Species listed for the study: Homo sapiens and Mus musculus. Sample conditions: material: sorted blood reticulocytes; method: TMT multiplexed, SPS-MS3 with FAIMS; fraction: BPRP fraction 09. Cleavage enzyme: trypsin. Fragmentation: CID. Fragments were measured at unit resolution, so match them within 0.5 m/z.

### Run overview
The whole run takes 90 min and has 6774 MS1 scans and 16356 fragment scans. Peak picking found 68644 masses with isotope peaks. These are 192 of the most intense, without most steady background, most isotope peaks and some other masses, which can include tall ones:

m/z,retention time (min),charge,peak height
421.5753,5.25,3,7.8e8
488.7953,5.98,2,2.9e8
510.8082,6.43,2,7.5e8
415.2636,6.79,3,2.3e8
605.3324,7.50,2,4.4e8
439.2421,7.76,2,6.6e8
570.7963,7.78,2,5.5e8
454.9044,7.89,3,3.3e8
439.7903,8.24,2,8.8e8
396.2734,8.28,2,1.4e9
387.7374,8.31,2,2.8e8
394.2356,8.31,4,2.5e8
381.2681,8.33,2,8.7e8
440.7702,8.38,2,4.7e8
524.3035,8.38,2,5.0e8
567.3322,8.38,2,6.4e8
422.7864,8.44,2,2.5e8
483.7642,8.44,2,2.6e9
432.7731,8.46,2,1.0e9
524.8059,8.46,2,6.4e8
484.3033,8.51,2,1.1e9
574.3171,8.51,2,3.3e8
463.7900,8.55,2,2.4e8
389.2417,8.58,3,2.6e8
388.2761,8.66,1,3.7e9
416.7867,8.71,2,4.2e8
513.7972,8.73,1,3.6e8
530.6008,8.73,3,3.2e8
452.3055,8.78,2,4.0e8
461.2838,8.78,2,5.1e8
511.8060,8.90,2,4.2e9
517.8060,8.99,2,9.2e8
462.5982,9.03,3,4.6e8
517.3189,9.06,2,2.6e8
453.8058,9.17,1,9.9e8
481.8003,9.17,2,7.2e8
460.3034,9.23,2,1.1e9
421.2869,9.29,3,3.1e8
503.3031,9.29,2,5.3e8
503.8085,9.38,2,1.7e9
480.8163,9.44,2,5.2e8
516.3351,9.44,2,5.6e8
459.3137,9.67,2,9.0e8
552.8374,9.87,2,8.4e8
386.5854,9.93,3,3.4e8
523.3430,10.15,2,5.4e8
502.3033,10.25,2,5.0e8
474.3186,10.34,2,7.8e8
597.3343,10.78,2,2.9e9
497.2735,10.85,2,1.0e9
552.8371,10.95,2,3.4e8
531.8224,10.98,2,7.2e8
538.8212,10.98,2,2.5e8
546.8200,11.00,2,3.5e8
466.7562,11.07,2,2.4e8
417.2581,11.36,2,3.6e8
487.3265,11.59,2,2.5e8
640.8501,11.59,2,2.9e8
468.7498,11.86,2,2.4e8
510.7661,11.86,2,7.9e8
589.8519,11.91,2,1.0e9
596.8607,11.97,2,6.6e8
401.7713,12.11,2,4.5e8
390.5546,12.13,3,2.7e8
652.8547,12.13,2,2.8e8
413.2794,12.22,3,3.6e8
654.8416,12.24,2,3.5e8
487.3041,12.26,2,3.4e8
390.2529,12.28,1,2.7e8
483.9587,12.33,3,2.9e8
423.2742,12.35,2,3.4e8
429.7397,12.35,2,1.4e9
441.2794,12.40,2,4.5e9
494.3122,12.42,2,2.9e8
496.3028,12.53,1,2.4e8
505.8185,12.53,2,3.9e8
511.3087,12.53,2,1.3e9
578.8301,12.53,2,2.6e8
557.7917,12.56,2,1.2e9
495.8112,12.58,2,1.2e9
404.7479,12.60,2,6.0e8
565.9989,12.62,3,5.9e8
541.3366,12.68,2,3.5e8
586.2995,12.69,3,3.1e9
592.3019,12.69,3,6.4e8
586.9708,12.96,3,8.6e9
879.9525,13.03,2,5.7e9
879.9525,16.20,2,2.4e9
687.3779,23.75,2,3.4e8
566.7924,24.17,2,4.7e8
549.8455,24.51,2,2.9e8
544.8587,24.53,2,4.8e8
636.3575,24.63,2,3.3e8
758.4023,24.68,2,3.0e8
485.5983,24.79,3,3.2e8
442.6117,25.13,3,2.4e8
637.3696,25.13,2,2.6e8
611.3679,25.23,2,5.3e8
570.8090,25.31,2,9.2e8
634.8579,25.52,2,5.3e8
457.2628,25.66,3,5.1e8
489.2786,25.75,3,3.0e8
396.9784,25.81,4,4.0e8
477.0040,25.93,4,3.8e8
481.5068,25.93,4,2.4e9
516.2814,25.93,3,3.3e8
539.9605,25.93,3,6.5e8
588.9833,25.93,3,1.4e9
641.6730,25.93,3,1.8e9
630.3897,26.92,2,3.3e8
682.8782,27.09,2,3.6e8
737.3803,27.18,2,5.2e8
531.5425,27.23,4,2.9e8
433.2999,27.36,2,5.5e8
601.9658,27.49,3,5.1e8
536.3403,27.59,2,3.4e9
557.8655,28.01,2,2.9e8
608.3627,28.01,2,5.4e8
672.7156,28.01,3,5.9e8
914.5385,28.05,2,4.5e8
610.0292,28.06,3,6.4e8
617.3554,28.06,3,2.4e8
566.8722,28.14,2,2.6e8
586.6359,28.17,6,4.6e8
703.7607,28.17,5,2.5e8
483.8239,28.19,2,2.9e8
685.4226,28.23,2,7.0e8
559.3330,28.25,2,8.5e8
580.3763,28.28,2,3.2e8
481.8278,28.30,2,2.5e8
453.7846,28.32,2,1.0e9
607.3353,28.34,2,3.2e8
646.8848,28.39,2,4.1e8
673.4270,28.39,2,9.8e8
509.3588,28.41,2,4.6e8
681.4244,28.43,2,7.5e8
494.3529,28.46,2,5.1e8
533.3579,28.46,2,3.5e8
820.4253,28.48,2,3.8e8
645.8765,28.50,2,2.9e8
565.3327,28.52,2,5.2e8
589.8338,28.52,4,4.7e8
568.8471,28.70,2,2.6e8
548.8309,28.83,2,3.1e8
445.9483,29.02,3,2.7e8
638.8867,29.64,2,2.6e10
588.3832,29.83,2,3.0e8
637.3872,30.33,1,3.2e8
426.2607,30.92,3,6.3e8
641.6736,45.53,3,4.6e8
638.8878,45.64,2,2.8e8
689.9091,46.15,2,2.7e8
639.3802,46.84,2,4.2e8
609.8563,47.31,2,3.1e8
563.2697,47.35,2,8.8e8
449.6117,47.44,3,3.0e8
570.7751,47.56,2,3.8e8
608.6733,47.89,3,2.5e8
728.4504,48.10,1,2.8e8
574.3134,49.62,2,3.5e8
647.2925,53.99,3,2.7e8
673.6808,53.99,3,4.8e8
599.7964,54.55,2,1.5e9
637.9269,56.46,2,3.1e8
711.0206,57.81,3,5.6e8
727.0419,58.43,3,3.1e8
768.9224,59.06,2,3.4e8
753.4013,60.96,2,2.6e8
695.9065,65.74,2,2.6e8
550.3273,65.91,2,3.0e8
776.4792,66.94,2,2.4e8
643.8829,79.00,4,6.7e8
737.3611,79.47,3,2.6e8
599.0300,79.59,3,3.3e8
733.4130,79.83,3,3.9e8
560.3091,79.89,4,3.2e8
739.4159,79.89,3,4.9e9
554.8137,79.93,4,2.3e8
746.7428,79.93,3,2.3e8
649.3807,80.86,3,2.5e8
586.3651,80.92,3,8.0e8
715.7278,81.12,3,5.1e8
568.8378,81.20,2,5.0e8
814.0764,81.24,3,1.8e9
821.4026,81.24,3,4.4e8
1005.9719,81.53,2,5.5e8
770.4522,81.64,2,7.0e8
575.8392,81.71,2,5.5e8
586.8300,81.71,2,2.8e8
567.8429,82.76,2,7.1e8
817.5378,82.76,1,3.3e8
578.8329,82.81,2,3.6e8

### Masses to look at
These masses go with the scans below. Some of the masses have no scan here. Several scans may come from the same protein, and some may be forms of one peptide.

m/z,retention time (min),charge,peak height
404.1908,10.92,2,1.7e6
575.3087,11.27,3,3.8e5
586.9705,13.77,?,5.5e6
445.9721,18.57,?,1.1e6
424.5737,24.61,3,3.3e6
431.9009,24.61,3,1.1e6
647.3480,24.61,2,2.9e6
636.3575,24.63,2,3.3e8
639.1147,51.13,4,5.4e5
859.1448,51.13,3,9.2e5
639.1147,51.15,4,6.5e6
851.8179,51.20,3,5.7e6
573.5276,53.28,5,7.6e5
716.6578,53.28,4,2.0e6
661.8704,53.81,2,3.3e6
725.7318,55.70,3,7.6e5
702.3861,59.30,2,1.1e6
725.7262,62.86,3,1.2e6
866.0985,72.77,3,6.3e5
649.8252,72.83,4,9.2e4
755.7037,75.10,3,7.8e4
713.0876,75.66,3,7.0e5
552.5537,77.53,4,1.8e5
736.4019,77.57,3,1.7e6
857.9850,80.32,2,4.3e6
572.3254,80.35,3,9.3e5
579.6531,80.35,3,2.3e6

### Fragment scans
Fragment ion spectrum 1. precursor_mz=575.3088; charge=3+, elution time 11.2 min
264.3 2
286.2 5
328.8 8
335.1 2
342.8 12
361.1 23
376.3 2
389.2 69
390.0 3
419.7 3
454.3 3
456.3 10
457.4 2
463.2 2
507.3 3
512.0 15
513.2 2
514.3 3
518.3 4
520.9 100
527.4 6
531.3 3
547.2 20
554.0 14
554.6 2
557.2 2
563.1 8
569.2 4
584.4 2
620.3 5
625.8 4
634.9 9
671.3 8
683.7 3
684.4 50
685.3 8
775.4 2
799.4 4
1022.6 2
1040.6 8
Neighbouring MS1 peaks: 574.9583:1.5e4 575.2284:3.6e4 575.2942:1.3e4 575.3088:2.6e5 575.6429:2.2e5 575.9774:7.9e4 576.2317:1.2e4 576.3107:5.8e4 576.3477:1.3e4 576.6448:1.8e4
Call: (+229.16)-M(+15.99)HGLPGSQSQPALR 0.98
From: Ubiquitin-like modifier-activating enzyme 7 (Uba7, Q9DBK7)
Fragment matches: b3++ at 286.2; b4++ at 342.8; b6++ at 419.7; b7-H2O++ at 454.3; y4 at 456.3; y4 isotope at 457.4; y10-H2O++ at 512.0; b2 at 514.3; b8-H2O++ at 518.3; y10++ at 520.9; b8++ at 527.4; y5 at 584.4; b10++ at 634.9; y6 at 671.3; b4 at 684.4; b4 isotope at 685.3; b13++ at 775.4; y7 at 799.4; y10-H2O at 1022.6; y10 at 1040.6

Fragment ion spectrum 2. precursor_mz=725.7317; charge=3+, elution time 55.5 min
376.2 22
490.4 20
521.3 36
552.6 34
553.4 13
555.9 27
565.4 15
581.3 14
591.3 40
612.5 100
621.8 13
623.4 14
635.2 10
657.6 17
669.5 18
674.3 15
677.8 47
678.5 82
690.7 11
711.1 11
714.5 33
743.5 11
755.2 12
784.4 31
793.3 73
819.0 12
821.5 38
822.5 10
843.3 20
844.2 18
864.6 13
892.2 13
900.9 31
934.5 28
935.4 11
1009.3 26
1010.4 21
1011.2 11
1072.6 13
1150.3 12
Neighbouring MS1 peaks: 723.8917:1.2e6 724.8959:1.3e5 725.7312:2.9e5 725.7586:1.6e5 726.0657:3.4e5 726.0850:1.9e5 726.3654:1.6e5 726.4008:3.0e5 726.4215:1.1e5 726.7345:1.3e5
Call: (+229.16)-DVHQGFQSLLTETNK(+229.16) 0.99
From: NK13 (Serpinb6b, O08804)
Fragment matches: y1 at 376.2; y2 at 490.4; b7++ at 521.3; b8-H2O++ at 555.9; b3 at 581.3; y3 at 591.3; b9-H2O++ at 612.5; b9++ at 621.8; b10++ at 677.8; b12++ at 793.3; y5 at 821.5; y5 isotope at 822.5; b13++ at 843.3; b14++ at 900.9; y6 at 934.5; y6 isotope at 935.4

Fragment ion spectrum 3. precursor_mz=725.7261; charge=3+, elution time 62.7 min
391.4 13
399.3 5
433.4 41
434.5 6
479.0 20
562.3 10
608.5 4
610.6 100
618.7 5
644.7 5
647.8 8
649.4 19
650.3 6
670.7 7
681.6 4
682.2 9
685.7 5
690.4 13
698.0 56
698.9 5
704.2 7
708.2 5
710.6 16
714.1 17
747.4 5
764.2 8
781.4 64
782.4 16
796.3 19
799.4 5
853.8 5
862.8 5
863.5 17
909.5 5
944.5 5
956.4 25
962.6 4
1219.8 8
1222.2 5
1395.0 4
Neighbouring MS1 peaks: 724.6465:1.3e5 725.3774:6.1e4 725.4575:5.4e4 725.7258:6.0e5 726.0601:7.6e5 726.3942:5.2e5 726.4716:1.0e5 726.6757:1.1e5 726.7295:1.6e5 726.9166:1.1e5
Call: (+229.16)-QPLNVPNNLC(+57.02)FSEGK(+229.16) 0.99
From: Ubiquitin carboxyl-terminal hydrolase 45 (Usp45, Q8K387)
Fragment matches: b5++ at 391.4; y2 at 433.4; y2 isotope at 434.5; y6++ at 479.0; y3 at 562.3; b9++ at 610.6; y4 at 649.4; y4 isotope at 650.3; b10-H2O++ at 681.6; b4 at 682.2; b10++ at 690.4; y10++ at 698.0; y11++ at 747.4; b11++ at 764.2; b5 at 781.4; b5 isotope at 782.4; y5 at 796.3; y14++ at 909.5; y6 at 956.4; b9 at 1219.8

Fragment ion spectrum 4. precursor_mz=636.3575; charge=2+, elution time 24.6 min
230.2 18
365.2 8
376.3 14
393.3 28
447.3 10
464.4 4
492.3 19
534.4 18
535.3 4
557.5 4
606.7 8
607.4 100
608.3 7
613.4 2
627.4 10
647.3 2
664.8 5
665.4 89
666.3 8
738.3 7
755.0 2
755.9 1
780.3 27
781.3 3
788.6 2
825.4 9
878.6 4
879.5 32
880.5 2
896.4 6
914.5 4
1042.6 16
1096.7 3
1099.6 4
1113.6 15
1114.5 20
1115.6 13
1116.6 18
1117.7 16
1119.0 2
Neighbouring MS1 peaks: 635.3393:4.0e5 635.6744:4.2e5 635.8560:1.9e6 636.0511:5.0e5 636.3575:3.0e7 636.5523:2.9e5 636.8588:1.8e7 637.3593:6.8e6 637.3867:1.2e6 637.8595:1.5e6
Call: (+229.16)-YVDMSAK(+229.16) 0.99
From: ATP synthase peripheral stalk subunit OSCP, mitochondrial (Atp5po, Q9DB20)
Fragment matches: a1 at 365.2; y1 at 376.3; b1 at 393.3; y2 at 447.3; a2 at 464.4; b2 at 492.3; y3 at 534.4; y3 isotope at 535.3; b3 at 607.4; b3 isotope at 608.3; parent-H2O++ at 627.4; y4-H2O at 647.3; y4 at 665.4; y4 isotope at 666.3; b4 at 738.3; y5 at 780.3; y5 isotope at 781.3; b5 at 825.4; y6 at 879.5; y6 isotope at 880.5; b6 at 896.4

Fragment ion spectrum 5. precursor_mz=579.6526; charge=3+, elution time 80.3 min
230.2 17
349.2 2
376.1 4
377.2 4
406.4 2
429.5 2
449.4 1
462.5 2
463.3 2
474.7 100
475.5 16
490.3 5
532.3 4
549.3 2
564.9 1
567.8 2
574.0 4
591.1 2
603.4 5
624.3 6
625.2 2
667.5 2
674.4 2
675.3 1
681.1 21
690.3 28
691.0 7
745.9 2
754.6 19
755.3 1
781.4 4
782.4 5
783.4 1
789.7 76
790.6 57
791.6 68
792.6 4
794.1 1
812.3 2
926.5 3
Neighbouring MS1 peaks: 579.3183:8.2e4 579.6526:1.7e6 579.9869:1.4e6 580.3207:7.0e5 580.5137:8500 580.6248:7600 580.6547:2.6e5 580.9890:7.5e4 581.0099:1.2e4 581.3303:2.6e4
Call: (+229.16)-FLLADNLYC(+57.02)K(+229.16) and a sodium ion in place of a proton (+21.982 Da), position not fixed by the fragments 0.40 or something unlisted 0.60
From: Prefoldin subunit 3 (Vbp1, P61759), if the peptide is right
Fragment matches: a1 at 349.2; y1 at 376.1; b1 at 377.2; b6++ at 463.3; b2 at 490.3; y6++ at 532.3; y7++ at 567.8; b3 at 603.4; y8++ at 624.3; b4 at 674.4; y9++ at 681.1; y5 at 926.5

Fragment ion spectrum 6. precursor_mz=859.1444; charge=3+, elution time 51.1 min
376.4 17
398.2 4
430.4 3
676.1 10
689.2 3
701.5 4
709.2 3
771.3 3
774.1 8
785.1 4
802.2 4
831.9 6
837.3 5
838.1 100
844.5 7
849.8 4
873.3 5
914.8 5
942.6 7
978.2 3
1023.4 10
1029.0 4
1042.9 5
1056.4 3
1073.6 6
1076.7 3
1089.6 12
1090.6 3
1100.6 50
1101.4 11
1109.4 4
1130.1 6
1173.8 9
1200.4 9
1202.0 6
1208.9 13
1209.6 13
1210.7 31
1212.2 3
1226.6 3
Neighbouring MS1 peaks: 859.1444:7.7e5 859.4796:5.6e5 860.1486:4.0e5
Call: not identified

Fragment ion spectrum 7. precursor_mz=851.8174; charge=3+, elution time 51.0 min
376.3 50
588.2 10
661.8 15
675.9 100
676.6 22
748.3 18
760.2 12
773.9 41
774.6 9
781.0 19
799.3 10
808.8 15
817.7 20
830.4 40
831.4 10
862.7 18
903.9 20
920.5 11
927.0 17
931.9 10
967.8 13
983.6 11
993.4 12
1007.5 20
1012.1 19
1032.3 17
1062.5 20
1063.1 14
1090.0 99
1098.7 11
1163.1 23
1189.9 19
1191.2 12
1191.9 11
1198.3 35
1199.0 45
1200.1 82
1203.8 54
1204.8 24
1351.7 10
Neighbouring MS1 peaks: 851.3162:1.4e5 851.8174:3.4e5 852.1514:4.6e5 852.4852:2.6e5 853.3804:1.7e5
Call: (+229.16)-SLTGIEYK(+229.16)PVSATGAEDK(+229.16) 0.99
From: Bifunctional glutamate/proline--tRNA ligase (Eprs1, Q8CGC7)
Fragment matches: y1 at 376.3; b4 at 588.2; b8++ at 675.9; y5 at 748.3; b10++ at 773.9; y11++ at 781.0; b11++ at 817.7; b6 at 830.4; y12++ at 862.7; b13++ at 903.9; y7 at 920.5; y13++ at 927.0; b14++ at 931.9; b15++ at 967.8; y14++ at 983.6; y8 at 1007.5; y15++ at 1012.1; b16++ at 1032.3; y16++ at 1062.5; b17++ at 1090.0; y10 at 1203.8; y10 isotope at 1204.8

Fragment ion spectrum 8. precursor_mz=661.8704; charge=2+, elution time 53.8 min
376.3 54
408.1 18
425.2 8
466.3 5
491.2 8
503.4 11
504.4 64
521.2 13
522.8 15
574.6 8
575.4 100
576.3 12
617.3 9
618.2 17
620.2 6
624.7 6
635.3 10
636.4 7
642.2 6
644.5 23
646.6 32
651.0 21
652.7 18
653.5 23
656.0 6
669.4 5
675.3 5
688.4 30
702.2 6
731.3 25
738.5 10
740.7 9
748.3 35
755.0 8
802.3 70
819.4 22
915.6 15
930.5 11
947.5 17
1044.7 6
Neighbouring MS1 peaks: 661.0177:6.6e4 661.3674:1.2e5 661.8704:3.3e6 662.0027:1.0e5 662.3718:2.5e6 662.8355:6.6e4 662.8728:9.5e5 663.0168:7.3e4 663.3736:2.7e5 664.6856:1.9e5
Call: FMELNLAQK(+229.16) 0.99
From: Prefoldin subunit 3 (Vbp1, P61759)
Fragment matches: y1 at 376.3; b3 at 408.1; y2 at 504.4; b4 at 521.2; y7++ at 522.8; y3 at 575.4; y3 isotope at 576.3; b5-H2O at 617.3; b5-NH3 at 618.2; b5 at 635.3; parent-H2O++ at 652.7; y4 at 688.4; b6-NH3 at 731.3; b6 at 748.3; y5 or b7-NH3 at 802.3; b7 at 819.4; y6 at 915.6; b8-NH3 at 930.5; b8 at 947.5; y7 at 1044.7

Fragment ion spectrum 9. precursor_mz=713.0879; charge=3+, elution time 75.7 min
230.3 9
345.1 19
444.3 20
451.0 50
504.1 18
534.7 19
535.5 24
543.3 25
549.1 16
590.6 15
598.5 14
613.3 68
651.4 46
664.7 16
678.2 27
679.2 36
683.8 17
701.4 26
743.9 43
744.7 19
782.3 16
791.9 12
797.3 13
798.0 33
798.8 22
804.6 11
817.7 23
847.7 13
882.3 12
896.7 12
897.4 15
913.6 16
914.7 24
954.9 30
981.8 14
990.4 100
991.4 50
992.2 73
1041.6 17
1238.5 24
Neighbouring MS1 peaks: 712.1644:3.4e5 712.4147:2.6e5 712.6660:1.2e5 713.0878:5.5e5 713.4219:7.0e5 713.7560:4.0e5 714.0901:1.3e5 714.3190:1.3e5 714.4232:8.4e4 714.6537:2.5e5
Call: (+229.16)-DVVK(+229.16)PVQMMFQK(+229.16) 0.99
From: NK13 (Serpinb6b, O08804)
Fragment matches: b1 at 345.1; b2 at 444.3; b4++ at 451.0; b3 at 543.3; b6++ at 549.1; y11+++ at 598.5; b7++ at 613.3; y3 at 651.4; b9++ at 743.9; y4 at 782.3; y9++ at 798.0; b10++ at 817.7; y10++ at 847.7; y11++ at 897.4; y5 at 913.6; y6 at 1041.6

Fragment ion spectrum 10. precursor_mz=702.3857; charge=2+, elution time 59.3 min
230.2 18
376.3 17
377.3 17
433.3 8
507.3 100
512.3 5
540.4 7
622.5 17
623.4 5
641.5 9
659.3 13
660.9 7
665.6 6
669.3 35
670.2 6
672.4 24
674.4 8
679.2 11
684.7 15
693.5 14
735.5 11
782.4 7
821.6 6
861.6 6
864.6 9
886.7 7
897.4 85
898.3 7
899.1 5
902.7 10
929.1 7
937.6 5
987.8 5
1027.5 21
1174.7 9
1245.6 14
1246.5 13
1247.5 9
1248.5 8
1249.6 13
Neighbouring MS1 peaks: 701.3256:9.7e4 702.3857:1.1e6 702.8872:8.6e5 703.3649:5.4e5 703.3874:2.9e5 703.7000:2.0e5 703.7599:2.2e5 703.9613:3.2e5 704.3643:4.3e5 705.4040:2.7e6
Call: (+229.16)-FYEIDMK(+229.16) 0.99
From: Citron Rho-interacting kinase (Cit, P49025)
Fragment matches: y1 at 376.3; b1 at 377.3; y2 at 507.3; a2 at 512.3; b2 at 540.4; y3 at 622.5; y3 isotope at 623.4; a3 at 641.5; b3 at 669.3; b3 isotope at 670.2; parent-H2O++ at 693.5; y4 at 735.5; b4 at 782.4; y5 at 864.6; b5 at 897.4; b5 isotope at 898.3; y6 at 1027.5

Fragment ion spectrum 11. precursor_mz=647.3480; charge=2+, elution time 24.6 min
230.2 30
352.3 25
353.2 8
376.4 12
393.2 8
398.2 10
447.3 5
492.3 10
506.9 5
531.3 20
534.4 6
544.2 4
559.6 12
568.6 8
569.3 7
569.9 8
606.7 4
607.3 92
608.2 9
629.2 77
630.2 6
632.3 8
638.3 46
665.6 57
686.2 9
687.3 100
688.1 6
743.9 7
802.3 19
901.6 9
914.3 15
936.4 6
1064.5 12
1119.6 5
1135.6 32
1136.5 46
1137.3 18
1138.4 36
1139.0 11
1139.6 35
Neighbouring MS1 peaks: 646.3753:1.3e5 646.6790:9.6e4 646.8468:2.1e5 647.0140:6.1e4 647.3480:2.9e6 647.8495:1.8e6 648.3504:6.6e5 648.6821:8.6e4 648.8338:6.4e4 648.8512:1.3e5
Compared with scan 4, this peptide measures about 21.98 Da heavier. Recurring here: scan 4's b1, b2, y1, y2, y3 and y4. Moved by the same mass: that scan's b3 to 629.2, y5 to 802.3, y6 to 901.6.
Call: (+229.16)-YVDMSAK(+229.16) + a sodium ion in place of a proton (+21.982 Da) (site open) 0.90
From: ATP synthase peripheral stalk subunit OSCP, mitochondrial (Atp5po, Q9DB20)
Fragment matches: y1 at 376.4; b1 at 393.2; y2 at 447.3; b2 at 492.3; y3 at 534.4; b3 at 629.2; b3 isotope at 630.2; parent-H2O++ at 638.3; y4 at 665.6; y5 at 802.3; y6 at 901.6

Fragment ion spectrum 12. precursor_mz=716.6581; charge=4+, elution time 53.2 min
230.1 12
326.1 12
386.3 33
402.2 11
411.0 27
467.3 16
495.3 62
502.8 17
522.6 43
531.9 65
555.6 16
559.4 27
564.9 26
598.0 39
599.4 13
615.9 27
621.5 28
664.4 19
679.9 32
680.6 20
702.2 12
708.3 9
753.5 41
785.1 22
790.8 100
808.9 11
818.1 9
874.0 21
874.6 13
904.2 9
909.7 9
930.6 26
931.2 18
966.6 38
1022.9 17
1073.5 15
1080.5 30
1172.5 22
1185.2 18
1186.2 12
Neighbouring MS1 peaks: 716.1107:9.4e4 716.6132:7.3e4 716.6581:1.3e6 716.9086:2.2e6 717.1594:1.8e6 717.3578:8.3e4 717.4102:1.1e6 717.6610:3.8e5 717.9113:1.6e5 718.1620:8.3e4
Call: HK(+229.16)PLDIALLQPHVVAQNTQEVQR 0.98
From: Ubiquitin-like modifier-activating enzyme 7 (Uba7, Q9DBK7)
Fragment matches: y3 at 402.2; b5++ at 411.0; a2 or b6++ at 467.3; b2 at 495.3; b7++ or y13+++ at 502.8; b12+++ at 531.9; b8++ at 559.4; b13+++ at 564.9; b14+++ at 598.0; b9++ at 615.9; b15+++ at 621.5; b10++ at 679.9; b17+++ at 702.2; y13++ at 753.5; y21+++ at 790.8; y15++ at 874.0; y22+++ at 909.7; y16++ at 930.6; y18++ at 1022.9; y9 at 1073.5; y19++ at 1080.5; y10 at 1172.5; y21++ at 1185.2

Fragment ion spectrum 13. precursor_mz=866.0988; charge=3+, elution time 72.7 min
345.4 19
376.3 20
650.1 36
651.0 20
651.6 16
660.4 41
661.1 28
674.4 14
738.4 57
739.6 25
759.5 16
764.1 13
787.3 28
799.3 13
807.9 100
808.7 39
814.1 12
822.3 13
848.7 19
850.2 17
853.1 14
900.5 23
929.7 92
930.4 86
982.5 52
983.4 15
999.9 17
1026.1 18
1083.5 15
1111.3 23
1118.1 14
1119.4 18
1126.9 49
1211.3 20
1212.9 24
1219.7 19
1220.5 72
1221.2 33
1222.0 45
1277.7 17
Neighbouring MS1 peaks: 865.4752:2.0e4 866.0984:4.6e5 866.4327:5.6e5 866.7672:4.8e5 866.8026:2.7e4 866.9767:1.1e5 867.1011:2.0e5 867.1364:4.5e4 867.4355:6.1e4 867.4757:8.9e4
Call: (+229.16)-DSNGAILVYDVTDEDSFQK(+229.16) + a sodium ion in place of a proton (+21.982 Da) (site open) 0.90
From: Ras-related protein Rab-21 (Rab21, P35282)
Fragment matches: y1 at 376.3; y9++ at 660.4; b5 at 674.4; y4 at 738.4; b6 at 787.3; y11++ at 799.3; y12++ at 848.7; b7 at 900.5; b15++ at 929.7; b8-NH3 at 982.5; b8-NH3 isotope at 983.4; y16++ at 1026.1; y17++ at 1083.5; b18++ at 1111.3; y7 at 1119.4; y18++ at 1126.9; y8 at 1220.5; b10 at 1277.7

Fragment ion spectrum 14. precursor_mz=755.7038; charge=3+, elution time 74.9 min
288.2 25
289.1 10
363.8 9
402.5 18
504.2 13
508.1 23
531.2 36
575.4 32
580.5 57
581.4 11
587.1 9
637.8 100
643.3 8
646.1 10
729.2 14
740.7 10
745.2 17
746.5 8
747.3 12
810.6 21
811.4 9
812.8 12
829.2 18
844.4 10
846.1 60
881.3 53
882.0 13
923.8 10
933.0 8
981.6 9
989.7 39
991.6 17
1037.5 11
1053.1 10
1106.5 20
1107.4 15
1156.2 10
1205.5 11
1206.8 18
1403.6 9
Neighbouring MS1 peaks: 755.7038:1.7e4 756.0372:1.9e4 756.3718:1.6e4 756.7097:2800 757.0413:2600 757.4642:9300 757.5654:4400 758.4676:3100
Call: (+229.16)-DDDSNFHVDFVVAATDLR 0.99
From: Ubiquitin-like modifier-activating enzyme 7 (Uba7, Q9DBK7)
Fragment matches: y2 at 288.2; y4 at 504.2; b7++ at 531.2; y5 at 575.4; b8++ at 580.5; b9++ at 637.8; y7 or y13++ at 745.2; b12++ at 810.6; y8 at 844.4; y15++ or b13++ at 846.1; b14++ at 881.3; b16++ at 989.7; y9 at 991.6; y10 at 1106.5; y10 isotope at 1107.4; y11 at 1205.5; b10-H2O at 1403.6

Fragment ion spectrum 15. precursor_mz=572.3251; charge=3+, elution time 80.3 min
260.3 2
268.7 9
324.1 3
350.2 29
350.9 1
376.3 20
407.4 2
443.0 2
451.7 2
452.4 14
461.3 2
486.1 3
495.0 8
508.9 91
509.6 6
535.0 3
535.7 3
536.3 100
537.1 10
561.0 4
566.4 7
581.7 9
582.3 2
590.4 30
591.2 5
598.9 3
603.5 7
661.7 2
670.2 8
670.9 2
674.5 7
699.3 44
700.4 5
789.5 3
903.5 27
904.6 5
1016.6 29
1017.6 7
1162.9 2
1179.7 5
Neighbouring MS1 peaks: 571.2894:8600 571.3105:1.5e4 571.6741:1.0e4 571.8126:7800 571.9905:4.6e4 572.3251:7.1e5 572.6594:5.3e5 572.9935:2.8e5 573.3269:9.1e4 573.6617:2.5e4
Call: (+229.16)-FLLADNLYC(+57.02)K(+229.16) 0.99
From: Prefoldin subunit 3 (Vbp1, P61759)
Fragment matches: y2++ at 268.7; y3++ at 350.2; y1 at 376.3; b6++ at 452.4; b7++ at 508.9; y2 at 536.3; y2 isotope at 537.1; parent-H2O+++ at 566.4; b8-H2O++ or b8-NH3++ at 581.7; b8++ at 590.4; b3 at 603.5; b4 at 674.5; y3 at 699.3; y3 isotope at 700.4; b5 at 789.5; b6 at 903.5; b6 isotope at 904.6; b7 at 1016.6; b7 isotope at 1017.6; b8 at 1179.7

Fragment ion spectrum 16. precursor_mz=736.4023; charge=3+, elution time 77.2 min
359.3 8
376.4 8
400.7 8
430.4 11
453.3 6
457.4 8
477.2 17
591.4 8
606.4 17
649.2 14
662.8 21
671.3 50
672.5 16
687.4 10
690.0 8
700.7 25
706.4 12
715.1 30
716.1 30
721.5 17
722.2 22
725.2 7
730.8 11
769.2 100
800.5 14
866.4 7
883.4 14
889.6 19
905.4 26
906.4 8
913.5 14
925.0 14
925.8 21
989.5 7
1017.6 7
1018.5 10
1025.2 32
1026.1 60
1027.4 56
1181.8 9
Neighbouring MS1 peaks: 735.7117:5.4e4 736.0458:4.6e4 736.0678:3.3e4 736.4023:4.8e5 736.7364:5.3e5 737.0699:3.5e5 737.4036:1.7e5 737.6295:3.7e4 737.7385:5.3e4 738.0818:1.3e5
Call: (+229.16)-EAPC(+57.02)ILIYIPDGHTK(+229.16) + a sodium ion in place of a proton (+21.982 Da) (site open) 0.90
From: Bifunctional glutamate/proline--tRNA ligase (Eprs1, Q8CGC7)
Fragment matches: y1 at 376.4; b5++ at 400.7; b2 at 430.4; y6++ at 453.3; b6++ at 457.4; y2 at 477.2; y8++ at 591.4; y4 at 671.3; y4 isotope at 672.5; b4 at 687.4; b10++ at 700.7; b11++ at 769.2; b5 at 800.5; b13++ at 866.4; y13++ at 889.6; y6 at 905.4; y6 isotope at 906.4; b6 at 913.5; y14++ at 925.0; y7 at 1018.5; y8 at 1181.8

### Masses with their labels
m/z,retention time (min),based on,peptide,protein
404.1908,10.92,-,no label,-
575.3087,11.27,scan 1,(+229.16)-M(+15.99)HGLPGSQSQPALR,Uba7
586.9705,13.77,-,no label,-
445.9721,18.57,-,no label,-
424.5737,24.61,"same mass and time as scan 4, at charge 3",(+229.16)-YVDMSAK(+229.16),Atp5po
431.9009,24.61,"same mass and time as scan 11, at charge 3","(+229.16)-YVDMSAK(+229.16), carrying a sodium ion in place of a proton (+21.982 Da) at an undetermined site",Atp5po
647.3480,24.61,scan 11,(+229.16)-YVDMSAK(+229.16) with a sodium ion in place of a proton (+21.982 Da) (unlocalised),Atp5po
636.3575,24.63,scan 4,(+229.16)-YVDMSAK(+229.16),Atp5po
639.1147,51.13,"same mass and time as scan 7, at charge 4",(+229.16)-SLTGIEYK(+229.16)PVSATGAEDK(+229.16),Eprs1
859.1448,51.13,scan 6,no label,-
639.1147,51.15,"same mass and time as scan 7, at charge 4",(+229.16)-SLTGIEYK(+229.16)PVSATGAEDK(+229.16),Eprs1
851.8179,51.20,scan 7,(+229.16)-SLTGIEYK(+229.16)PVSATGAEDK(+229.16),Eprs1
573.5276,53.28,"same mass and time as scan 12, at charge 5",HK(+229.16)PLDIALLQPHVVAQNTQEVQR,Uba7
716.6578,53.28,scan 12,HK(+229.16)PLDIALLQPHVVAQNTQEVQR,Uba7
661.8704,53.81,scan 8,FMELNLAQK(+229.16),Vbp1
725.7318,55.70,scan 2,(+229.16)-DVHQGFQSLLTETNK(+229.16),Serpinb6b
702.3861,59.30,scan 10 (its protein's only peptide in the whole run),(+229.16)-FYEIDMK(+229.16),Cit (rests on one peptide)
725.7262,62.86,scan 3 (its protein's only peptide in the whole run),(+229.16)-QPLNVPNNLC(+57.02)FSEGK(+229.16),Usp45 (rests on one peptide)
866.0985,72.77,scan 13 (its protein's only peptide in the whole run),(+229.16)-DSNGAILVYDVTDEDSFQK(+229.16) with a sodium ion in place of a proton (+21.982 Da) (unlocalised),Rab21 (rests on one peptide)
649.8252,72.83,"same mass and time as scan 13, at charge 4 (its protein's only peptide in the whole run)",(+229.16)-DSNGAILVYDVTDEDSFQK(+229.16) with a sodium ion in place of a proton (+21.982 Da) (unlocalised),Rab21 (rests on one peptide)
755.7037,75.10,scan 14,(+229.16)-DDDSNFHVDFVVAATDLR,Uba7
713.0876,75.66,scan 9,(+229.16)-DVVK(+229.16)PVQMMFQK(+229.16),Serpinb6b
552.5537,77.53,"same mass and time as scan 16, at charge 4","(+229.16)-EAPC(+57.02)ILIYIPDGHTK(+229.16) plus a sodium ion in place of a proton (+21.982 Da), site not determined",Eprs1
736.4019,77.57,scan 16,(+229.16)-EAPC(+57.02)ILIYIPDGHTK(+229.16) with a sodium ion in place of a proton (+21.982 Da); the site is not settled,Eprs1
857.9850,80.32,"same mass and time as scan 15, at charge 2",(+229.16)-FLLADNLYC(+57.02)K(+229.16),Vbp1
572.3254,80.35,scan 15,(+229.16)-FLLADNLYC(+57.02)K(+229.16),Vbp1
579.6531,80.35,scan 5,(+229.16)-FLLADNLYC(+57.02)K(+229.16) + a sodium ion in place of a proton (+21.982 Da) (site open) (only a guess),"Vbp1, if the peptide is right"

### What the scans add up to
- Scans 1, 12 and 14: 3 peptides of Ubiquitin-like modifier-activating enzyme 7 (Uba7, Q9DBK7). These scans cover residues 255-277, 713-726 and 776-793 of its 977 residues.
- Scans 2 and 9: 2 peptides of NK13 (Serpinb6b, O08804). These scans cover residues 69-83 and 194-205 of its 377 residues.
- Scans 7 and 16: 2 peptides of Bifunctional glutamate/proline--tRNA ligase (Eprs1, Q8CGC7). These scans cover residues 694-708 and 944-961 of its 1512 residues.
- Scans 8 and 15: 2 peptides of Prefoldin subunit 3 (Vbp1, P61759). These scans cover residues 61-69 and 104-113 of its 196 residues. Scan 5 may belong here too.